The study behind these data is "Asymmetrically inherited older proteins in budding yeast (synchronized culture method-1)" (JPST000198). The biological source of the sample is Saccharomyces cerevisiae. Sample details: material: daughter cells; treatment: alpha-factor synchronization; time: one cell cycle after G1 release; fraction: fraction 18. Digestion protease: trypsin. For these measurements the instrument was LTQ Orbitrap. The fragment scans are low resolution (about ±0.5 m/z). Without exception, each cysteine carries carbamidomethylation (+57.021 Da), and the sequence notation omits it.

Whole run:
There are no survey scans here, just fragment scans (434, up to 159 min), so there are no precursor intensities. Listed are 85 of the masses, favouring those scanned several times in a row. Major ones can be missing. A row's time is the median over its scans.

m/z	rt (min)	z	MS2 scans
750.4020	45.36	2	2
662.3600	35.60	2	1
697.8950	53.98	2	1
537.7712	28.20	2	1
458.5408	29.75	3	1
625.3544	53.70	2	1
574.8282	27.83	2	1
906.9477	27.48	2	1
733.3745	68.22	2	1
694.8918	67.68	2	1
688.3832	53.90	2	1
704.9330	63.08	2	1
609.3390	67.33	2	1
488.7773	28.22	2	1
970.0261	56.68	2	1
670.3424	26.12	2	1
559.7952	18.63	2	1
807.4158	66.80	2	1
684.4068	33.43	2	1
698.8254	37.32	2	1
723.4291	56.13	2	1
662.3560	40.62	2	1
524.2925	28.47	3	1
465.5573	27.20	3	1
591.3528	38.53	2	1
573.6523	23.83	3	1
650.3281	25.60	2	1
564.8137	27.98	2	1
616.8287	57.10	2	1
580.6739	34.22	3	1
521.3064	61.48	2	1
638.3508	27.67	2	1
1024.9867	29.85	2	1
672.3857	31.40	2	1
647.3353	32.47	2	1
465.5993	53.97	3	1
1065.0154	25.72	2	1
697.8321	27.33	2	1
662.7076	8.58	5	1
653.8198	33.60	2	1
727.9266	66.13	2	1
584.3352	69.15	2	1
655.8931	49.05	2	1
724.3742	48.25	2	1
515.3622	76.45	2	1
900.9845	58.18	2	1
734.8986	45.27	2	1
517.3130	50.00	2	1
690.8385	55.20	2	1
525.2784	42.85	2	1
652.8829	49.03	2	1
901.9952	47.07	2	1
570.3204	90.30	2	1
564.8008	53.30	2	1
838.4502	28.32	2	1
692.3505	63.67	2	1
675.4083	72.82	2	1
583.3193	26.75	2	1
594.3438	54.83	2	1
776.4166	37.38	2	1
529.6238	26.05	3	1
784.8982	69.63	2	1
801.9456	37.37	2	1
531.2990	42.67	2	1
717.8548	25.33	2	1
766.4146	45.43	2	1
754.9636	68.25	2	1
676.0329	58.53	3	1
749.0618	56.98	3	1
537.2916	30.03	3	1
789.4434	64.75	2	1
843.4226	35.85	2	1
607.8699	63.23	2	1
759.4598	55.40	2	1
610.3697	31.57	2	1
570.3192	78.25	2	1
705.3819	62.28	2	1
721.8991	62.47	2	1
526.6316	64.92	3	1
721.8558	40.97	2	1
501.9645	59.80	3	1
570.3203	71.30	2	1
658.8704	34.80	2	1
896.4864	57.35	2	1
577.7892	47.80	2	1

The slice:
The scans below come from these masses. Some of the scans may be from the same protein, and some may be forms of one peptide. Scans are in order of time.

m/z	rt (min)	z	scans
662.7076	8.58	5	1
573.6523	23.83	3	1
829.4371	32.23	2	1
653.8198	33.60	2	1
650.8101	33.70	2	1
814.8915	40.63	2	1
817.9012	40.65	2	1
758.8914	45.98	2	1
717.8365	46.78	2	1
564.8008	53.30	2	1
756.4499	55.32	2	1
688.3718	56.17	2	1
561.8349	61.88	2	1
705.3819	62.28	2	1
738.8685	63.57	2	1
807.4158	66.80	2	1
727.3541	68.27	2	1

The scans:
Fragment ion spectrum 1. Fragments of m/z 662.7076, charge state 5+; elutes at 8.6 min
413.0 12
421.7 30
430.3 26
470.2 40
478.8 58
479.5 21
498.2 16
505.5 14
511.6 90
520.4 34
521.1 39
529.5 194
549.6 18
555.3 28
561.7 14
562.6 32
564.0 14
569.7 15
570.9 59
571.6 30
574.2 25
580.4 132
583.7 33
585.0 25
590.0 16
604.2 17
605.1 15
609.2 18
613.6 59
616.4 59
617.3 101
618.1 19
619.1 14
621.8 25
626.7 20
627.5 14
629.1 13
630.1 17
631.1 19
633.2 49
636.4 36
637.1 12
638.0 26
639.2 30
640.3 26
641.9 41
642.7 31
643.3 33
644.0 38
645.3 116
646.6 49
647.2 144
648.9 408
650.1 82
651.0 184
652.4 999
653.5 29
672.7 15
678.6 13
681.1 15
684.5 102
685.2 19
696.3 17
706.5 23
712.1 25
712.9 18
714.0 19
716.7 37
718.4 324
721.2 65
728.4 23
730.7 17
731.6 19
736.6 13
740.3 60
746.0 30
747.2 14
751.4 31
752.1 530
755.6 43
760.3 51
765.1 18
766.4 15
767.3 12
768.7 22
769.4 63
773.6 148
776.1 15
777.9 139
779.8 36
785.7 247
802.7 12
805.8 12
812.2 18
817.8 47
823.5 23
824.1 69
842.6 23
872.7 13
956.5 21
Matches: {"DSARPSNNNTTTTTTTDATQPHHHHHHHR": 0.99}
Fragment annotation: y(15)+++ 617.3, y(16)+++ 651.0, y(17)+++ 684.5, y(18)+++ 718.4, y(19)+++ 752.1, y(20)+++ 785.7, b(4) 430.3, b(7) 728.4, b(9) 956.5, b(10)++ 529.5

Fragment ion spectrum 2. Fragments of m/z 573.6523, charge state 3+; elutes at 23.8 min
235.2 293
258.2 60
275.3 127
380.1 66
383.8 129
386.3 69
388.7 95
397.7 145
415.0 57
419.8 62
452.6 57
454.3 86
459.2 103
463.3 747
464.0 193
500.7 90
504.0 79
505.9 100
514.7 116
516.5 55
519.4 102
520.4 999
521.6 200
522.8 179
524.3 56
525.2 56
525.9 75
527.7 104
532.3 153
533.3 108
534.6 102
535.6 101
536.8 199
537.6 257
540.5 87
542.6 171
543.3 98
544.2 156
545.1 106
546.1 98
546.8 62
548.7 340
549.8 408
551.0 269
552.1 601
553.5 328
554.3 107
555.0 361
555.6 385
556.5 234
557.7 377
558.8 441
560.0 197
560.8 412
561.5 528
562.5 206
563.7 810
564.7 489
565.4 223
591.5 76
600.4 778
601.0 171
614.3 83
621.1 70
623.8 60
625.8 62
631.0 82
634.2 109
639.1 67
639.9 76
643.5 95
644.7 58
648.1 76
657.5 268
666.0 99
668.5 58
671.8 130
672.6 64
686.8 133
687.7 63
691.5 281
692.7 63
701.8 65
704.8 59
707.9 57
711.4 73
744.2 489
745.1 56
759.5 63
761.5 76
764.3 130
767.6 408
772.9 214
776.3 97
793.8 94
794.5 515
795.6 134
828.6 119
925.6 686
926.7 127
Matches: {"LR(+6)EDHHPHLIFHR(+6)": 0.90}
Fragment annotation: y(5) 691.5, y(6) 828.6, y(6)++ 415.0, y(7) 925.6, y(7)++ 463.3, y(9)++ 600.4, b(4) 520.4, b(5) 657.5, b(6) 794.5, b(8)-H2O++ 505.9, y(5) isotope 692.7, b(6) isotope 795.6, y(7) isotope 926.7

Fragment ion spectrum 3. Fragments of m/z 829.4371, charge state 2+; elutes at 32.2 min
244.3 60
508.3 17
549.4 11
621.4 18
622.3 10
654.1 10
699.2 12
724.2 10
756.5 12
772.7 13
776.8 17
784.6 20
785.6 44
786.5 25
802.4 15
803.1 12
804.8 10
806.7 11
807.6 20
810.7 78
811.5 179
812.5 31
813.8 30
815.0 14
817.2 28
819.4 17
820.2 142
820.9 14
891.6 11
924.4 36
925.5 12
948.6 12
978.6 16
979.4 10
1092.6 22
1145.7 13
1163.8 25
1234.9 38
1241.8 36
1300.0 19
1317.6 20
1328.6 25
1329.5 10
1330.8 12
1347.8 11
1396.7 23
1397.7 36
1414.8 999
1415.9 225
Matches: {"NPVLAANSTQFRDPK": 0.99}
Fragment annotation: y(2) 244.3, y(9) 1092.6, y(10) 1163.8, y(11) 1234.9, b(13) 1414.8, b(13)-H2O 1396.7, b(13)-NH3 1397.7, precursor-H2O++ 820.2, b(13) isotope 1415.9

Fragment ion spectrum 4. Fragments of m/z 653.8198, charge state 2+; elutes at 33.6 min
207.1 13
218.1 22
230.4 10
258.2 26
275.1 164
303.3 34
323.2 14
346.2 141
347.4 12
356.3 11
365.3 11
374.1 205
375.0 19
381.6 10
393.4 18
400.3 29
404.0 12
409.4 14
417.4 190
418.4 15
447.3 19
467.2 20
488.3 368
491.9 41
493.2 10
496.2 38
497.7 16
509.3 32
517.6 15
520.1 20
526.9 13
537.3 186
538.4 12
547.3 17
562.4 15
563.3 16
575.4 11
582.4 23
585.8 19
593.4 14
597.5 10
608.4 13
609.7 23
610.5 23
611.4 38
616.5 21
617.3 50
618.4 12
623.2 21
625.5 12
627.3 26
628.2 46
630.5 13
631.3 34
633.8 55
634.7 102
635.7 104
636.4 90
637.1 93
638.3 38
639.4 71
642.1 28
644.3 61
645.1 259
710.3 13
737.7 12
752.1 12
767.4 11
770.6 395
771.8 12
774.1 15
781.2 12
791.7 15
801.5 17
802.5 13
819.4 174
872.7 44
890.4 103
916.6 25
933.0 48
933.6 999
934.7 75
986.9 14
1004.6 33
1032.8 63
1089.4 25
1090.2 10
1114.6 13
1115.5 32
Matches: no peptide assigned

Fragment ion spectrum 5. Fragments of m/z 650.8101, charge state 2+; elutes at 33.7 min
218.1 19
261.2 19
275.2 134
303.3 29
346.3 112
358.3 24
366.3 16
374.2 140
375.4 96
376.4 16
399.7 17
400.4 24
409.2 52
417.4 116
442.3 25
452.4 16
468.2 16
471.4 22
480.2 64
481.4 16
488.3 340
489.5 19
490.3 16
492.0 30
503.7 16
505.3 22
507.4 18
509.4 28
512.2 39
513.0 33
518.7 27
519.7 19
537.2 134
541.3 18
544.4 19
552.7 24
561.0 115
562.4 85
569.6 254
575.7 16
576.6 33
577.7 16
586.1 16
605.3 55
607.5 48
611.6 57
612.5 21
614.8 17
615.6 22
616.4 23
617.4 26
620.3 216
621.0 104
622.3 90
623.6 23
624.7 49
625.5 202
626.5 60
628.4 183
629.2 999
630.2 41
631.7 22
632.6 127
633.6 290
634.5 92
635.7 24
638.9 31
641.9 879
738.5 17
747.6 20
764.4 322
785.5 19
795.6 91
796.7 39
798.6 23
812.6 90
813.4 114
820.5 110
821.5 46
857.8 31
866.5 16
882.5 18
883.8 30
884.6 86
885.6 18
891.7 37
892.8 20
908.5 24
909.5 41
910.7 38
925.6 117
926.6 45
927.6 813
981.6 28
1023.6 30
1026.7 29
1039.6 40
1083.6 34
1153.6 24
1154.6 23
Matches: {"CGGVYLYANQR": 0.99}
Fragment annotation: y(2) 303.3, y(3) 417.4, y(4) 488.3, y(6) 764.4, y(7) 927.6, y(8) 1026.7, y(9) 1083.6, b(3) 275.2, b(4) 374.2, b(5) 537.2, b(7) 813.4, b(8) 884.6, y(7)-H2O 909.5, a(4) 346.3, a(6) 622.3, precursor-H2O++ 641.9, y(4) isotope 489.5, b(8) isotope 885.6

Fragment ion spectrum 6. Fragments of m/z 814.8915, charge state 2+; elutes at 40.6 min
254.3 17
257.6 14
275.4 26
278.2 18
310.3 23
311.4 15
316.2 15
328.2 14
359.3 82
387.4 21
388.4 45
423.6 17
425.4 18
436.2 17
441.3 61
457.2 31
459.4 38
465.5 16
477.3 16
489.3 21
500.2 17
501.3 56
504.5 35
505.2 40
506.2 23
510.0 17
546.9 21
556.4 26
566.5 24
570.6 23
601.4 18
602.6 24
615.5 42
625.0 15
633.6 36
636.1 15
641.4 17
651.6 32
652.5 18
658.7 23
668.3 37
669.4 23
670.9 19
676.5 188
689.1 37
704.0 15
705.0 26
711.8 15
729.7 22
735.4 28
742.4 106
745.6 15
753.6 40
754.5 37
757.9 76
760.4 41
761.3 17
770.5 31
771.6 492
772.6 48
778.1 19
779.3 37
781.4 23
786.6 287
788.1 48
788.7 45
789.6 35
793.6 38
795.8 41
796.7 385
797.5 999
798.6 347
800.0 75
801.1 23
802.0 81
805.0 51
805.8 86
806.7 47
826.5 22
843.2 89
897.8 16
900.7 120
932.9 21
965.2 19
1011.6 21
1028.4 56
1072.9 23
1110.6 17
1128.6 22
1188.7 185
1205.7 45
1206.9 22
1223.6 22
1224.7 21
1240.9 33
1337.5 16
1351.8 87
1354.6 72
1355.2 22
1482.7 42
Matches: {"NYYCQNPSTLIQK": 0.99}
Fragment annotation: y(2) 275.4, y(3) 388.4, y(4) 501.3, y(5) 602.6, y(7) 786.6, y(8) 900.7, y(10) 1188.7, y(11) 1351.8, y(11)++ 676.5, b(3) 441.3, b(6) 843.2, b(9) 1128.6, b(11) 1354.6, b(12) 1482.7, y(9)-NH3 1011.6, b(6)-NH3 826.5, b(10)-H2O 1223.6, precursor-H2O++ 805.8

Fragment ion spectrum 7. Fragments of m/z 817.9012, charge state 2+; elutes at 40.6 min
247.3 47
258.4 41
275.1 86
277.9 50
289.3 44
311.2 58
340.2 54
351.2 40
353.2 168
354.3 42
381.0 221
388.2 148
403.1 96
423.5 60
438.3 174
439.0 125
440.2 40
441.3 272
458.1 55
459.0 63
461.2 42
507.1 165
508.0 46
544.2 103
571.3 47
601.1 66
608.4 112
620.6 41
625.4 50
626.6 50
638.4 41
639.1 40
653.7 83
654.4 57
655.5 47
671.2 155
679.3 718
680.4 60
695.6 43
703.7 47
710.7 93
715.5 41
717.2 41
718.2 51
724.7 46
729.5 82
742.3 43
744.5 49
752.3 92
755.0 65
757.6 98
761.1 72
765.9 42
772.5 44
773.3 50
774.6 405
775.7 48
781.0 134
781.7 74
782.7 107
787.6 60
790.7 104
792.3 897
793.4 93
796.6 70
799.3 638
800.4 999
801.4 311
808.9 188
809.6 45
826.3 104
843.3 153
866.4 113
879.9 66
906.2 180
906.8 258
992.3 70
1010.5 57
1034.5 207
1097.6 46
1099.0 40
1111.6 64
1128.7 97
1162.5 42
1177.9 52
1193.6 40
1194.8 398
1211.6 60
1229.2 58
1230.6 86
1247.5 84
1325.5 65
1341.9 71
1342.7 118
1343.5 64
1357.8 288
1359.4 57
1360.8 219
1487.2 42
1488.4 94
Compared with scan 6, the neutral mass is about 6.02 Da heavier. Shared peaks include scan 6's b(3), b(6) and b(9). Moved by the same mass, divided by the ion's charge: scan 6's y(5) to 608.4, y(7) to 792.3, y(10) to 1194.8, y(11) to 1357.8, y(11)++ to 679.3.
Matches: {"NYYCQNPSTLIQK(+6)": 0.99}
Fragment annotation: y(5) 608.4, y(7) 792.3, y(9) 1034.5, y(10) 1194.8, y(11) 1357.8, y(11)++ 679.3, b(3) 441.3, b(5) 729.5, b(6) 843.3, b(9) 1128.7, b(6)-NH3 826.3, b(8)-NH3 1010.5, precursor-H2O++ 808.9, y(7) isotope 793.4

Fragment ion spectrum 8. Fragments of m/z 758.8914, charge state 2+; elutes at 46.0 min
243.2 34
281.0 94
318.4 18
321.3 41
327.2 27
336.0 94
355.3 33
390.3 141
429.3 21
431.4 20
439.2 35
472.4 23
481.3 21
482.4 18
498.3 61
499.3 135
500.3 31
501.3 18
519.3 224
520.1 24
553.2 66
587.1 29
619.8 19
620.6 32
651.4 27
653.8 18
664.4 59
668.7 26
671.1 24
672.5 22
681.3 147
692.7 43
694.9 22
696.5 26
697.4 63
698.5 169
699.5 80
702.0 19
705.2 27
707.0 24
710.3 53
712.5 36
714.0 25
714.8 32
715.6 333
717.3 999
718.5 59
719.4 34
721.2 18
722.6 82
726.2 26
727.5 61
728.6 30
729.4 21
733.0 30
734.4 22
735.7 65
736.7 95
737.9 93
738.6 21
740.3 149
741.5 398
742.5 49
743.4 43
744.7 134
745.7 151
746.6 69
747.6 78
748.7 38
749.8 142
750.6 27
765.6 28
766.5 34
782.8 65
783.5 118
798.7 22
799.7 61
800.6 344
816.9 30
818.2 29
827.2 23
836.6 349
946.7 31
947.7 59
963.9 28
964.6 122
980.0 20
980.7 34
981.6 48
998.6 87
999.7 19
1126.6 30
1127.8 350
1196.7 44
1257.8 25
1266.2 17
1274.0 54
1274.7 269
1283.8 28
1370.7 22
Matches: {"NQFYQLPTPTSSK(+6)": 0.99}
Fragment annotation: y(3) 327.2, y(8) 836.6, y(9) 964.6, y(10) 1127.8, y(11) 1274.7, b(2) 243.2, b(3) 390.3, b(4) 553.2, b(5) 681.3, b(5)-NH3 664.4, precursor-H2O++ 749.8

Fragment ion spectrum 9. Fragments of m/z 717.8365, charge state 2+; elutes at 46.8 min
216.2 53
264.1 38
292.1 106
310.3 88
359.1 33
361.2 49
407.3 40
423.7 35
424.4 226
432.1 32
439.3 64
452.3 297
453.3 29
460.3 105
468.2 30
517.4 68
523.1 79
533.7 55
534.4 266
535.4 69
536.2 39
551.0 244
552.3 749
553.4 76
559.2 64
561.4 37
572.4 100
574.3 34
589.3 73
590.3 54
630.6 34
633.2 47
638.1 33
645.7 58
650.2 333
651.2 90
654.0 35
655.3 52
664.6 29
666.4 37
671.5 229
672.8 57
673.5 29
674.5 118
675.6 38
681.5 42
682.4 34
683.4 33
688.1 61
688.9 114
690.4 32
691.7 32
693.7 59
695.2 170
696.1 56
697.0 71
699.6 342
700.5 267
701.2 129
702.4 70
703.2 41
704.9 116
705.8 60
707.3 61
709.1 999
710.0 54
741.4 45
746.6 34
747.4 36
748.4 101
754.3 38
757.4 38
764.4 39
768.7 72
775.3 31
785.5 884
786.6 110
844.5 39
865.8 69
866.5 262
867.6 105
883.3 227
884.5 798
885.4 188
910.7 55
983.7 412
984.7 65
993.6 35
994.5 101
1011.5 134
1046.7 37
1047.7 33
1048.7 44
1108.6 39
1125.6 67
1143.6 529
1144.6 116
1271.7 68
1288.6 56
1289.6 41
Matches: {"CMCVVNLQNYK(+6)": 0.99}
Fragment annotation: y(5) 671.5, y(6) 785.5, y(7) 884.5, y(8) 983.7, y(9) 1143.6, y(9)++ 572.4, b(2) 292.1, b(3) 452.3, b(4) 551.0, b(5) 650.2, b(6) 764.4, b(6)-NH3 747.4, a(2) 264.1, precursor-H2O++ 709.1, b(3) isotope 453.3, b(5) isotope 651.2, y(6) isotope 786.6, y(7) isotope 885.4, y(8) isotope 984.7, y(9) isotope 1144.6

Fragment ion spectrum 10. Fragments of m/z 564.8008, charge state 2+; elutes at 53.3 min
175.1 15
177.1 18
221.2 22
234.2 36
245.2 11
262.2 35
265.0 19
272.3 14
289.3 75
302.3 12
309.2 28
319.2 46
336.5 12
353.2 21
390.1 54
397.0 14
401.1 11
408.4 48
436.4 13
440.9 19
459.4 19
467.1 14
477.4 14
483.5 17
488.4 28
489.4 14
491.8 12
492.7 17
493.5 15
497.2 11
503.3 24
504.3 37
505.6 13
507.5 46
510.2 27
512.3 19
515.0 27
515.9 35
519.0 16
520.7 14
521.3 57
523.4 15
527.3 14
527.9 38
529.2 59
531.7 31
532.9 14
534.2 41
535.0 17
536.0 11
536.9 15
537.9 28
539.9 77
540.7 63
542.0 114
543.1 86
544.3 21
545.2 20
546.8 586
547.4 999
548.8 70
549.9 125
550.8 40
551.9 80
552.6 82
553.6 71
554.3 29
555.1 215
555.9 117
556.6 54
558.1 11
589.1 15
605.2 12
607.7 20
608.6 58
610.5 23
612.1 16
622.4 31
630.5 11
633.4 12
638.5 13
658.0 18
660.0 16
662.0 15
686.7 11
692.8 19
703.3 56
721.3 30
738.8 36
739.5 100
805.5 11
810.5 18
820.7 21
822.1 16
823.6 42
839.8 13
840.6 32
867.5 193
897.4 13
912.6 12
Matches: {"NFGAMTVLGGR(+6)": 0.99}
Fragment annotation: y(4) 408.4, y(5) 507.5, y(6) 608.6, y(7) 739.5, y(9) 867.5, b(2) 262.2, b(3) 319.2, b(5) 521.3, b(6) 622.4, y(2)-NH3 221.2, b(5)-H2O 503.3, b(5)-NH3 504.3, a(2) 234.2, precursor-H2O++ 555.9

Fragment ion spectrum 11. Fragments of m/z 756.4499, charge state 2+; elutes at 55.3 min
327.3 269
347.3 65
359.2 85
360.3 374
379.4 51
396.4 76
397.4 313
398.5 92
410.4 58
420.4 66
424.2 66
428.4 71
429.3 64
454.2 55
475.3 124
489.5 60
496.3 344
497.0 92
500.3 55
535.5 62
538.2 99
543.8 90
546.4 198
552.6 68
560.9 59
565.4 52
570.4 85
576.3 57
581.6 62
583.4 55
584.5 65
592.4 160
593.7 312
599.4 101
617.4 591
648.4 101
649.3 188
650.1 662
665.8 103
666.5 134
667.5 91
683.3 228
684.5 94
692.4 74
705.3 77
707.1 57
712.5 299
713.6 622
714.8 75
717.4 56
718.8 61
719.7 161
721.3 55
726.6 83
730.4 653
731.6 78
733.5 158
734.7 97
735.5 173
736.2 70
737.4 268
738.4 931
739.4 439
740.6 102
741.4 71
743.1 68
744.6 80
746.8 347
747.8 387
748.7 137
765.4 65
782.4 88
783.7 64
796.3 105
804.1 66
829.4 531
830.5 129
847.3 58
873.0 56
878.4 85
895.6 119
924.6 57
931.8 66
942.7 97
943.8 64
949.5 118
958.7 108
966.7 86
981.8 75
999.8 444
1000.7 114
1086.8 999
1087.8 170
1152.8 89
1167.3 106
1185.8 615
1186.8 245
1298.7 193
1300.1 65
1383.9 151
Matches: {"NVIVSGIVLAADGRK": 0.99}
Fragment annotation: y(3) 360.3, y(4) 475.3, y(5) 546.4, y(6) 617.4, y(7) 730.4, y(8) 829.4, y(9) 942.7, y(10) 999.8, y(11) 1086.8, y(11)++ 543.8, y(12) 1185.8, y(12)++ 593.7, y(13) 1298.7, y(13)++ 650.1, b(3) 327.3, b(6) 570.4, b(7) 683.3, b(8) 782.4, b(9) 895.6, b(10) 966.7, b(12) 1152.8, y(6)-H2O 599.4, y(9)-H2O 924.6, b(5)-NH3 496.3, b(7)-NH3 666.5, b(8)-NH3 765.4, b(9)-NH3 878.4, b(10)-NH3 949.5, precursor-H2O++ 747.8, b(7) isotope 684.5, y(7) isotope 731.6, y(8) isotope 830.5, y(9) isotope 943.8, y(10) isotope 1000.7, y(11) isotope 1087.8, y(12) isotope 1186.8

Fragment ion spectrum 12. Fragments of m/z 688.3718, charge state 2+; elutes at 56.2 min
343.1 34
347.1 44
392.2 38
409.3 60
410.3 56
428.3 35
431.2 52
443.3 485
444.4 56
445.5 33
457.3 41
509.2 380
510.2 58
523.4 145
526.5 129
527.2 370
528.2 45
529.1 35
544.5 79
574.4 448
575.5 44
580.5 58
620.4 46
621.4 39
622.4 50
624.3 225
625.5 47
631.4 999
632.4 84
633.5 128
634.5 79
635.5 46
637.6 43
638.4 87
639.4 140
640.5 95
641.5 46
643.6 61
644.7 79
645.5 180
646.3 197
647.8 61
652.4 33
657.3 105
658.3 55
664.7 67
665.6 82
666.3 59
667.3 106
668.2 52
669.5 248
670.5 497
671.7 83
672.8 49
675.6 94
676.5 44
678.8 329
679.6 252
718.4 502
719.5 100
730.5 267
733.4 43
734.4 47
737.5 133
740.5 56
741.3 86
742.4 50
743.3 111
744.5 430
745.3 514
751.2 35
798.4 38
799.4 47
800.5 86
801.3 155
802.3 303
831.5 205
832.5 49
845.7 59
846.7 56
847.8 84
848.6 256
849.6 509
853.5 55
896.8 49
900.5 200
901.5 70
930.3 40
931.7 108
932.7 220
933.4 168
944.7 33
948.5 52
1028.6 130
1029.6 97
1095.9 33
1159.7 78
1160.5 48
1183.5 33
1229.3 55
Matches: {"SKNDYHGKVLSK": 0.35}
Fragment annotation: y(3) 347.1, y(5) 574.4, y(6) 631.4, y(8) 931.7, b(6) 745.3, b(7) 802.3, b(8) 930.3, y(9)-H2O 1028.6, y(5) isotope 575.5, y(6) isotope 632.4, y(9)-H2O isotope 1029.6

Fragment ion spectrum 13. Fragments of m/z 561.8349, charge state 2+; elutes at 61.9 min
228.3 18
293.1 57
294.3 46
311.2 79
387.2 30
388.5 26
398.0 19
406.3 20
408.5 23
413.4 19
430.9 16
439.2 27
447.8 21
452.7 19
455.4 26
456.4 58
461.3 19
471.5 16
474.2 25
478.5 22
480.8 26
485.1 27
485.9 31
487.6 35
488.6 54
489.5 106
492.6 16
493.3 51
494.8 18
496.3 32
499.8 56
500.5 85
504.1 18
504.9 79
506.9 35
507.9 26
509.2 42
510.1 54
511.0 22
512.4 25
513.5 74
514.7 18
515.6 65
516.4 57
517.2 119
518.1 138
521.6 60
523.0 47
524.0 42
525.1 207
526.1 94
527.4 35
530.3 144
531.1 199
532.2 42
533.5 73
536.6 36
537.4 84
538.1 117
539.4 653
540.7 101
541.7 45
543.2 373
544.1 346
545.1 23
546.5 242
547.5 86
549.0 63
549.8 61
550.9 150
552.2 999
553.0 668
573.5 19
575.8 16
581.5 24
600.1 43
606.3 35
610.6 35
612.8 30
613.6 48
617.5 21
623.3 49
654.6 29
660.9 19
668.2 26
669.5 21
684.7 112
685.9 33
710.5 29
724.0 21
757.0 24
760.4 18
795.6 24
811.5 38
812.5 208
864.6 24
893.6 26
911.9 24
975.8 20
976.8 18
Matches: {"NPVQAISLFK(+6)": 0.99}
Fragment annotation: y(4) 500.5, y(5) 613.6, y(6) 684.7, y(7) 812.5, b(3) 311.2, b(4) 439.2, b(6) 623.3, b(7) 710.5, y(8)-H2O 893.6, b(3)-H2O 293.1, b(5)-NH3 493.3, b(6)-NH3 606.3

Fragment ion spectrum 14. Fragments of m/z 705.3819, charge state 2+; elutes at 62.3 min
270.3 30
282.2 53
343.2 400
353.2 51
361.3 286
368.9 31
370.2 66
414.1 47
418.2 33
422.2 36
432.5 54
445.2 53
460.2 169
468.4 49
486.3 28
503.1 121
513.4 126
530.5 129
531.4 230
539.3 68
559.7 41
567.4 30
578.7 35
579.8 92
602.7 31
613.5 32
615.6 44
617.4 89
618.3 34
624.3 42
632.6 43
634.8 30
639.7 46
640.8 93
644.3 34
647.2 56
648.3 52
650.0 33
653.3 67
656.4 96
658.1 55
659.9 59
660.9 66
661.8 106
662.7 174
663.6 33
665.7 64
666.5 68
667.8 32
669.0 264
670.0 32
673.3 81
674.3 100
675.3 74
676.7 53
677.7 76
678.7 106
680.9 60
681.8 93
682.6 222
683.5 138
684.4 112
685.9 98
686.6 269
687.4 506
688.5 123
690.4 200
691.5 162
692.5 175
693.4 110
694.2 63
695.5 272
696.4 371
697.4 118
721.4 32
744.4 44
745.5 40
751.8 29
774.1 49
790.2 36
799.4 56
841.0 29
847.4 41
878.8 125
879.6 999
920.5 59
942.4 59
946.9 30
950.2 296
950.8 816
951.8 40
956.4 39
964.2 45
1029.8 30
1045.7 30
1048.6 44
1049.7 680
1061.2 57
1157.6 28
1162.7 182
Matches: {"CSIVAPQWLTTK(+6)": 0.30}
Fragment annotation: y(4) 468.4, y(7) 879.6, y(8) 950.8, y(9) 1049.7, y(10) 1162.7, b(3) 361.3, b(4) 460.2, b(5) 531.4, b(8) 942.4, b(3)-H2O 343.2, b(5)-H2O 513.4, precursor-H2O++ 696.4, y(8) isotope 951.8

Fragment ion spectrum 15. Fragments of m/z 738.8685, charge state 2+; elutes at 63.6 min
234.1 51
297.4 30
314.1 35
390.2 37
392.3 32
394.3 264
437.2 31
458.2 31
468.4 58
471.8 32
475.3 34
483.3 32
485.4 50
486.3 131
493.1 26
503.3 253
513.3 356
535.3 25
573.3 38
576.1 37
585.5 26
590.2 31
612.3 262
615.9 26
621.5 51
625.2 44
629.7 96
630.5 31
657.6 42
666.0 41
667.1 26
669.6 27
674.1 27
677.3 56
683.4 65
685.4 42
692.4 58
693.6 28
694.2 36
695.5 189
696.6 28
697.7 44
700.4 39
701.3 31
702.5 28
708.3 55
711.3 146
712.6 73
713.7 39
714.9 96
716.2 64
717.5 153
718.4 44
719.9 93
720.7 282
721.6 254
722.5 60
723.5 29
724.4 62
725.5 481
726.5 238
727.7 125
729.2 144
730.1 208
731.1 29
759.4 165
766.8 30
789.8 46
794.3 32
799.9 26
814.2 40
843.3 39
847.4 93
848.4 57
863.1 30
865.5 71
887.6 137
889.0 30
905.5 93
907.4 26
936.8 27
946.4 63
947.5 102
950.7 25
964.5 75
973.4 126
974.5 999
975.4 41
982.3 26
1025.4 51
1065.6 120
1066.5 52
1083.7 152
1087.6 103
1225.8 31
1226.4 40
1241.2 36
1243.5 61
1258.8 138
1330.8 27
Matches: no reliable match

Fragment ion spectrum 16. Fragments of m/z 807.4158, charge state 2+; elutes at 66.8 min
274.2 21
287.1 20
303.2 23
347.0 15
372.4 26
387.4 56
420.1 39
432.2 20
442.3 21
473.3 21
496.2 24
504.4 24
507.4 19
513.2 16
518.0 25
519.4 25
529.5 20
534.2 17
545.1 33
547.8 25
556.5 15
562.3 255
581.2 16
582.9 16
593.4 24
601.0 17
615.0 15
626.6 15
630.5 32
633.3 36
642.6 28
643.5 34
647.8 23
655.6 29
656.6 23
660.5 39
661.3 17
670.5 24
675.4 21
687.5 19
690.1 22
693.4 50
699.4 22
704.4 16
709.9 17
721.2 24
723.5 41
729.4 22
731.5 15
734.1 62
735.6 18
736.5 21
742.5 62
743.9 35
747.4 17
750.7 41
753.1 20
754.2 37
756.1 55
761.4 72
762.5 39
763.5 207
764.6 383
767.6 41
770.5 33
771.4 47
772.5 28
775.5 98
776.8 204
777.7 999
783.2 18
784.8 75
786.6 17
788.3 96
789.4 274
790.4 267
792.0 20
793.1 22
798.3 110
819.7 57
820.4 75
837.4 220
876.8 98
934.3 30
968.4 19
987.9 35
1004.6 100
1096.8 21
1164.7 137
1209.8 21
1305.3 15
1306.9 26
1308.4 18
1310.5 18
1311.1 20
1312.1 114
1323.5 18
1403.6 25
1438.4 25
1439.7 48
Matches: {"NGMFCQVPSSLIVR(+6)": 0.99}
Fragment annotation: y(7) 777.7, y(8) 876.8, y(9) 1004.6, y(10) 1164.7, y(11) 1312.1, b(3) 303.2, b(7) 837.4, b(4)-H2O 432.2, b(7)-NH3 820.4, precursor-H2O++ 798.3

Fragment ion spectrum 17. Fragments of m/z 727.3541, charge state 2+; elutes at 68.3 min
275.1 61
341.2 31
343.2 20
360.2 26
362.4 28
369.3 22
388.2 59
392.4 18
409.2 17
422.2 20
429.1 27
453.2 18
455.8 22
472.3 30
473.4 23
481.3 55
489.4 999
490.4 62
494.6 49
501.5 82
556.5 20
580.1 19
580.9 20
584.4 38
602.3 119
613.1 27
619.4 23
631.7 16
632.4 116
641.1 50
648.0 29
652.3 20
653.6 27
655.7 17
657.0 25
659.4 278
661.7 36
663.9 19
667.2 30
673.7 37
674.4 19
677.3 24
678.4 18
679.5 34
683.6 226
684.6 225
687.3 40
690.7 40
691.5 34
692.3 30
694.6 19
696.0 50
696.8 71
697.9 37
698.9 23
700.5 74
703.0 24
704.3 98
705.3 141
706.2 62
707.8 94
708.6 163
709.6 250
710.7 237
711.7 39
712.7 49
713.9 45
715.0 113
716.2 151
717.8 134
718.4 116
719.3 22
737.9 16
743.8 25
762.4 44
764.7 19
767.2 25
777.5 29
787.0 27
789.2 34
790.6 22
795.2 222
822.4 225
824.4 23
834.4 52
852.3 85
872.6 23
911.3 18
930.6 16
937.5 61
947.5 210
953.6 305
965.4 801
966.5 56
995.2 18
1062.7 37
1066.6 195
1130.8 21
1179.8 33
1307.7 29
Matches: {"CGGLLMYGIPNMK": 0.99}
Fragment annotation: y(4) 489.4, y(5) 602.3, y(6) 659.4, y(7) 822.4, y(8) 953.6, y(9) 1066.6, b(3) 275.1, b(4) 388.2, b(5) 501.5, b(6) 632.4, b(7) 795.2, b(8) 852.3, b(9) 965.4, b(10) 1062.7, b(12) 1307.7, y(4)-NH3 472.3, y(5)-H2O 584.4, b(7)-H2O 777.5, b(8)-H2O 834.4, b(9)-H2O 947.5, a(4) 360.2, precursor-H2O++ 718.4, y(4) isotope 490.4, b(9) isotope 966.5

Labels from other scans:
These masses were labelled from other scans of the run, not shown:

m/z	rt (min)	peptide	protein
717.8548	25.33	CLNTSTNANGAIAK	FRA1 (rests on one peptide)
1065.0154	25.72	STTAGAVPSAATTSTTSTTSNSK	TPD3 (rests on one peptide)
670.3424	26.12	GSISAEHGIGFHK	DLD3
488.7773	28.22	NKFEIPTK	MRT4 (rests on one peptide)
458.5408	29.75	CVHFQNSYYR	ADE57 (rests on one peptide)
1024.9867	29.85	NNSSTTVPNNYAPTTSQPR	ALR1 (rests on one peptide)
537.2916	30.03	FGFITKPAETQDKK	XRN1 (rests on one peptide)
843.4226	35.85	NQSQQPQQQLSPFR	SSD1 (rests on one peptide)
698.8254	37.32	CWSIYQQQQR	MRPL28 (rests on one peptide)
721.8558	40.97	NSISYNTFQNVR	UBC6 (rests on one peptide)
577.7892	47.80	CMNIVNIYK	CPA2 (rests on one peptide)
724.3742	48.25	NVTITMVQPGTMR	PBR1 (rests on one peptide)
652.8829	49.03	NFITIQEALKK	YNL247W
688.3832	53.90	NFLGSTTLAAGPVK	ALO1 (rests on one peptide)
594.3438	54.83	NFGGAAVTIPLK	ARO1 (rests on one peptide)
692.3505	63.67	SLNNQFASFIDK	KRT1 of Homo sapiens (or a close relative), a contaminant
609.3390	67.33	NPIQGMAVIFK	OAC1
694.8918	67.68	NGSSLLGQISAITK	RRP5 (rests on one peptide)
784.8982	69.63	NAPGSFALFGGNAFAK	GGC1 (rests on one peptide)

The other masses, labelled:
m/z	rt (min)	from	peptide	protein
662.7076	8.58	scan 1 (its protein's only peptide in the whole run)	DSARPSNNNTTTTTTTDATQPHHHHHHHR	IST2 (rests on one peptide)
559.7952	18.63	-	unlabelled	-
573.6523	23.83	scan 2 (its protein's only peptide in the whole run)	LR(+6)EDHHPHLIFHR(+6)	FAU1 (rests on one peptide)
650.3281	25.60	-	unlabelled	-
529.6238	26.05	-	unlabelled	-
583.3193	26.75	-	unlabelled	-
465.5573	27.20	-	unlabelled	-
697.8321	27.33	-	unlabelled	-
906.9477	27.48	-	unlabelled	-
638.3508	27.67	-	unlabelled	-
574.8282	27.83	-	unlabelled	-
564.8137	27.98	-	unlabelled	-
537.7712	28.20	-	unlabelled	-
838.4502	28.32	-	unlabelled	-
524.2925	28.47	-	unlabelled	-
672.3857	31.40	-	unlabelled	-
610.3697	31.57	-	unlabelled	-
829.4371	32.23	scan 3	NPVLAANSTQFRDPK	SUC2
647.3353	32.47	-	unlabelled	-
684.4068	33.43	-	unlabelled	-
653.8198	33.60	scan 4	unlabelled	-
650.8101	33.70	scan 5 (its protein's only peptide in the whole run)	CGGVYLYANQR	QNS1 (rests on one peptide)
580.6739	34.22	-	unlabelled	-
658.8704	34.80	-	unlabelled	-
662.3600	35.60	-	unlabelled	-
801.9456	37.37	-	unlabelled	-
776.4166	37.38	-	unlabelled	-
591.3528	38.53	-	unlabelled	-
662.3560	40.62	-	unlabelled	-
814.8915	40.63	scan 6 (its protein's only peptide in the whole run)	NYYCQNPSTLIQK	CCL1 (rests on one peptide)
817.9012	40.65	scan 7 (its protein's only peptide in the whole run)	NYYCQNPSTLIQK(+6)	CCL1 (rests on one peptide)
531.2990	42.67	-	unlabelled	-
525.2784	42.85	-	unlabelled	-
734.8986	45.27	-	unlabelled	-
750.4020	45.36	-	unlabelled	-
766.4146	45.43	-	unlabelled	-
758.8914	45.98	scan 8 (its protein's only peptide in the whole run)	NQFYQLPTPTSSK(+6)	STE2 (rests on one peptide)
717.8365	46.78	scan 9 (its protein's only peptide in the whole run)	CMCVVNLQNYK(+6)	MHR1 (rests on one peptide)
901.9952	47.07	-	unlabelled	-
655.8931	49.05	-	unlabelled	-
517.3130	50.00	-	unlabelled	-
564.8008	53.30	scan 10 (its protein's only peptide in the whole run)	NFGAMTVLGGR(+6)	ZNG1 (rests on one peptide)
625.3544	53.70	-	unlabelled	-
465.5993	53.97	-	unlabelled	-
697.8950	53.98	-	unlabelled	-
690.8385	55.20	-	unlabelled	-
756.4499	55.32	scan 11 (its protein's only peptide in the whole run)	NVIVSGIVLAADGRK	ILS1 (rests on one peptide)
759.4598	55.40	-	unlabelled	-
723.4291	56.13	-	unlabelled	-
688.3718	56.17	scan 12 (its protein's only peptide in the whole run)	SKNDYHGKVLSK (only a guess)	SEG2, if the peptide is right (rests on one peptide)
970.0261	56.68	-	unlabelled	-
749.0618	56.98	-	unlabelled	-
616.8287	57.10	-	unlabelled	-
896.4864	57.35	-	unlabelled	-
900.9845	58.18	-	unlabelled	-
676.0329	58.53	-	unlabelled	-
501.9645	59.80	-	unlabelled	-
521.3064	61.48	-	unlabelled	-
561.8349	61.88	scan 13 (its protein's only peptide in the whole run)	NPVQAISLFK(+6)	COX15 (rests on one peptide)
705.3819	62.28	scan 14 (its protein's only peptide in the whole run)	CSIVAPQWLTTK(+6) (only a guess)	PSF2, if the peptide is right (rests on one peptide)
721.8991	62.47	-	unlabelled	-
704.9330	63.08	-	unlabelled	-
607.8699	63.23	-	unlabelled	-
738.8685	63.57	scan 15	unlabelled	-
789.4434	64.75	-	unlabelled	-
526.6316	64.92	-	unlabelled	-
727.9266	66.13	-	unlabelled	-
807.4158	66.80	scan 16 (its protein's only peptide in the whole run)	NGMFCQVPSSLIVR(+6)	RRP4 (rests on one peptide)
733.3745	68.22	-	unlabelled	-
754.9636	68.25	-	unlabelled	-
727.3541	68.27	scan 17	CGGLLMYGIPNMK	GLT1
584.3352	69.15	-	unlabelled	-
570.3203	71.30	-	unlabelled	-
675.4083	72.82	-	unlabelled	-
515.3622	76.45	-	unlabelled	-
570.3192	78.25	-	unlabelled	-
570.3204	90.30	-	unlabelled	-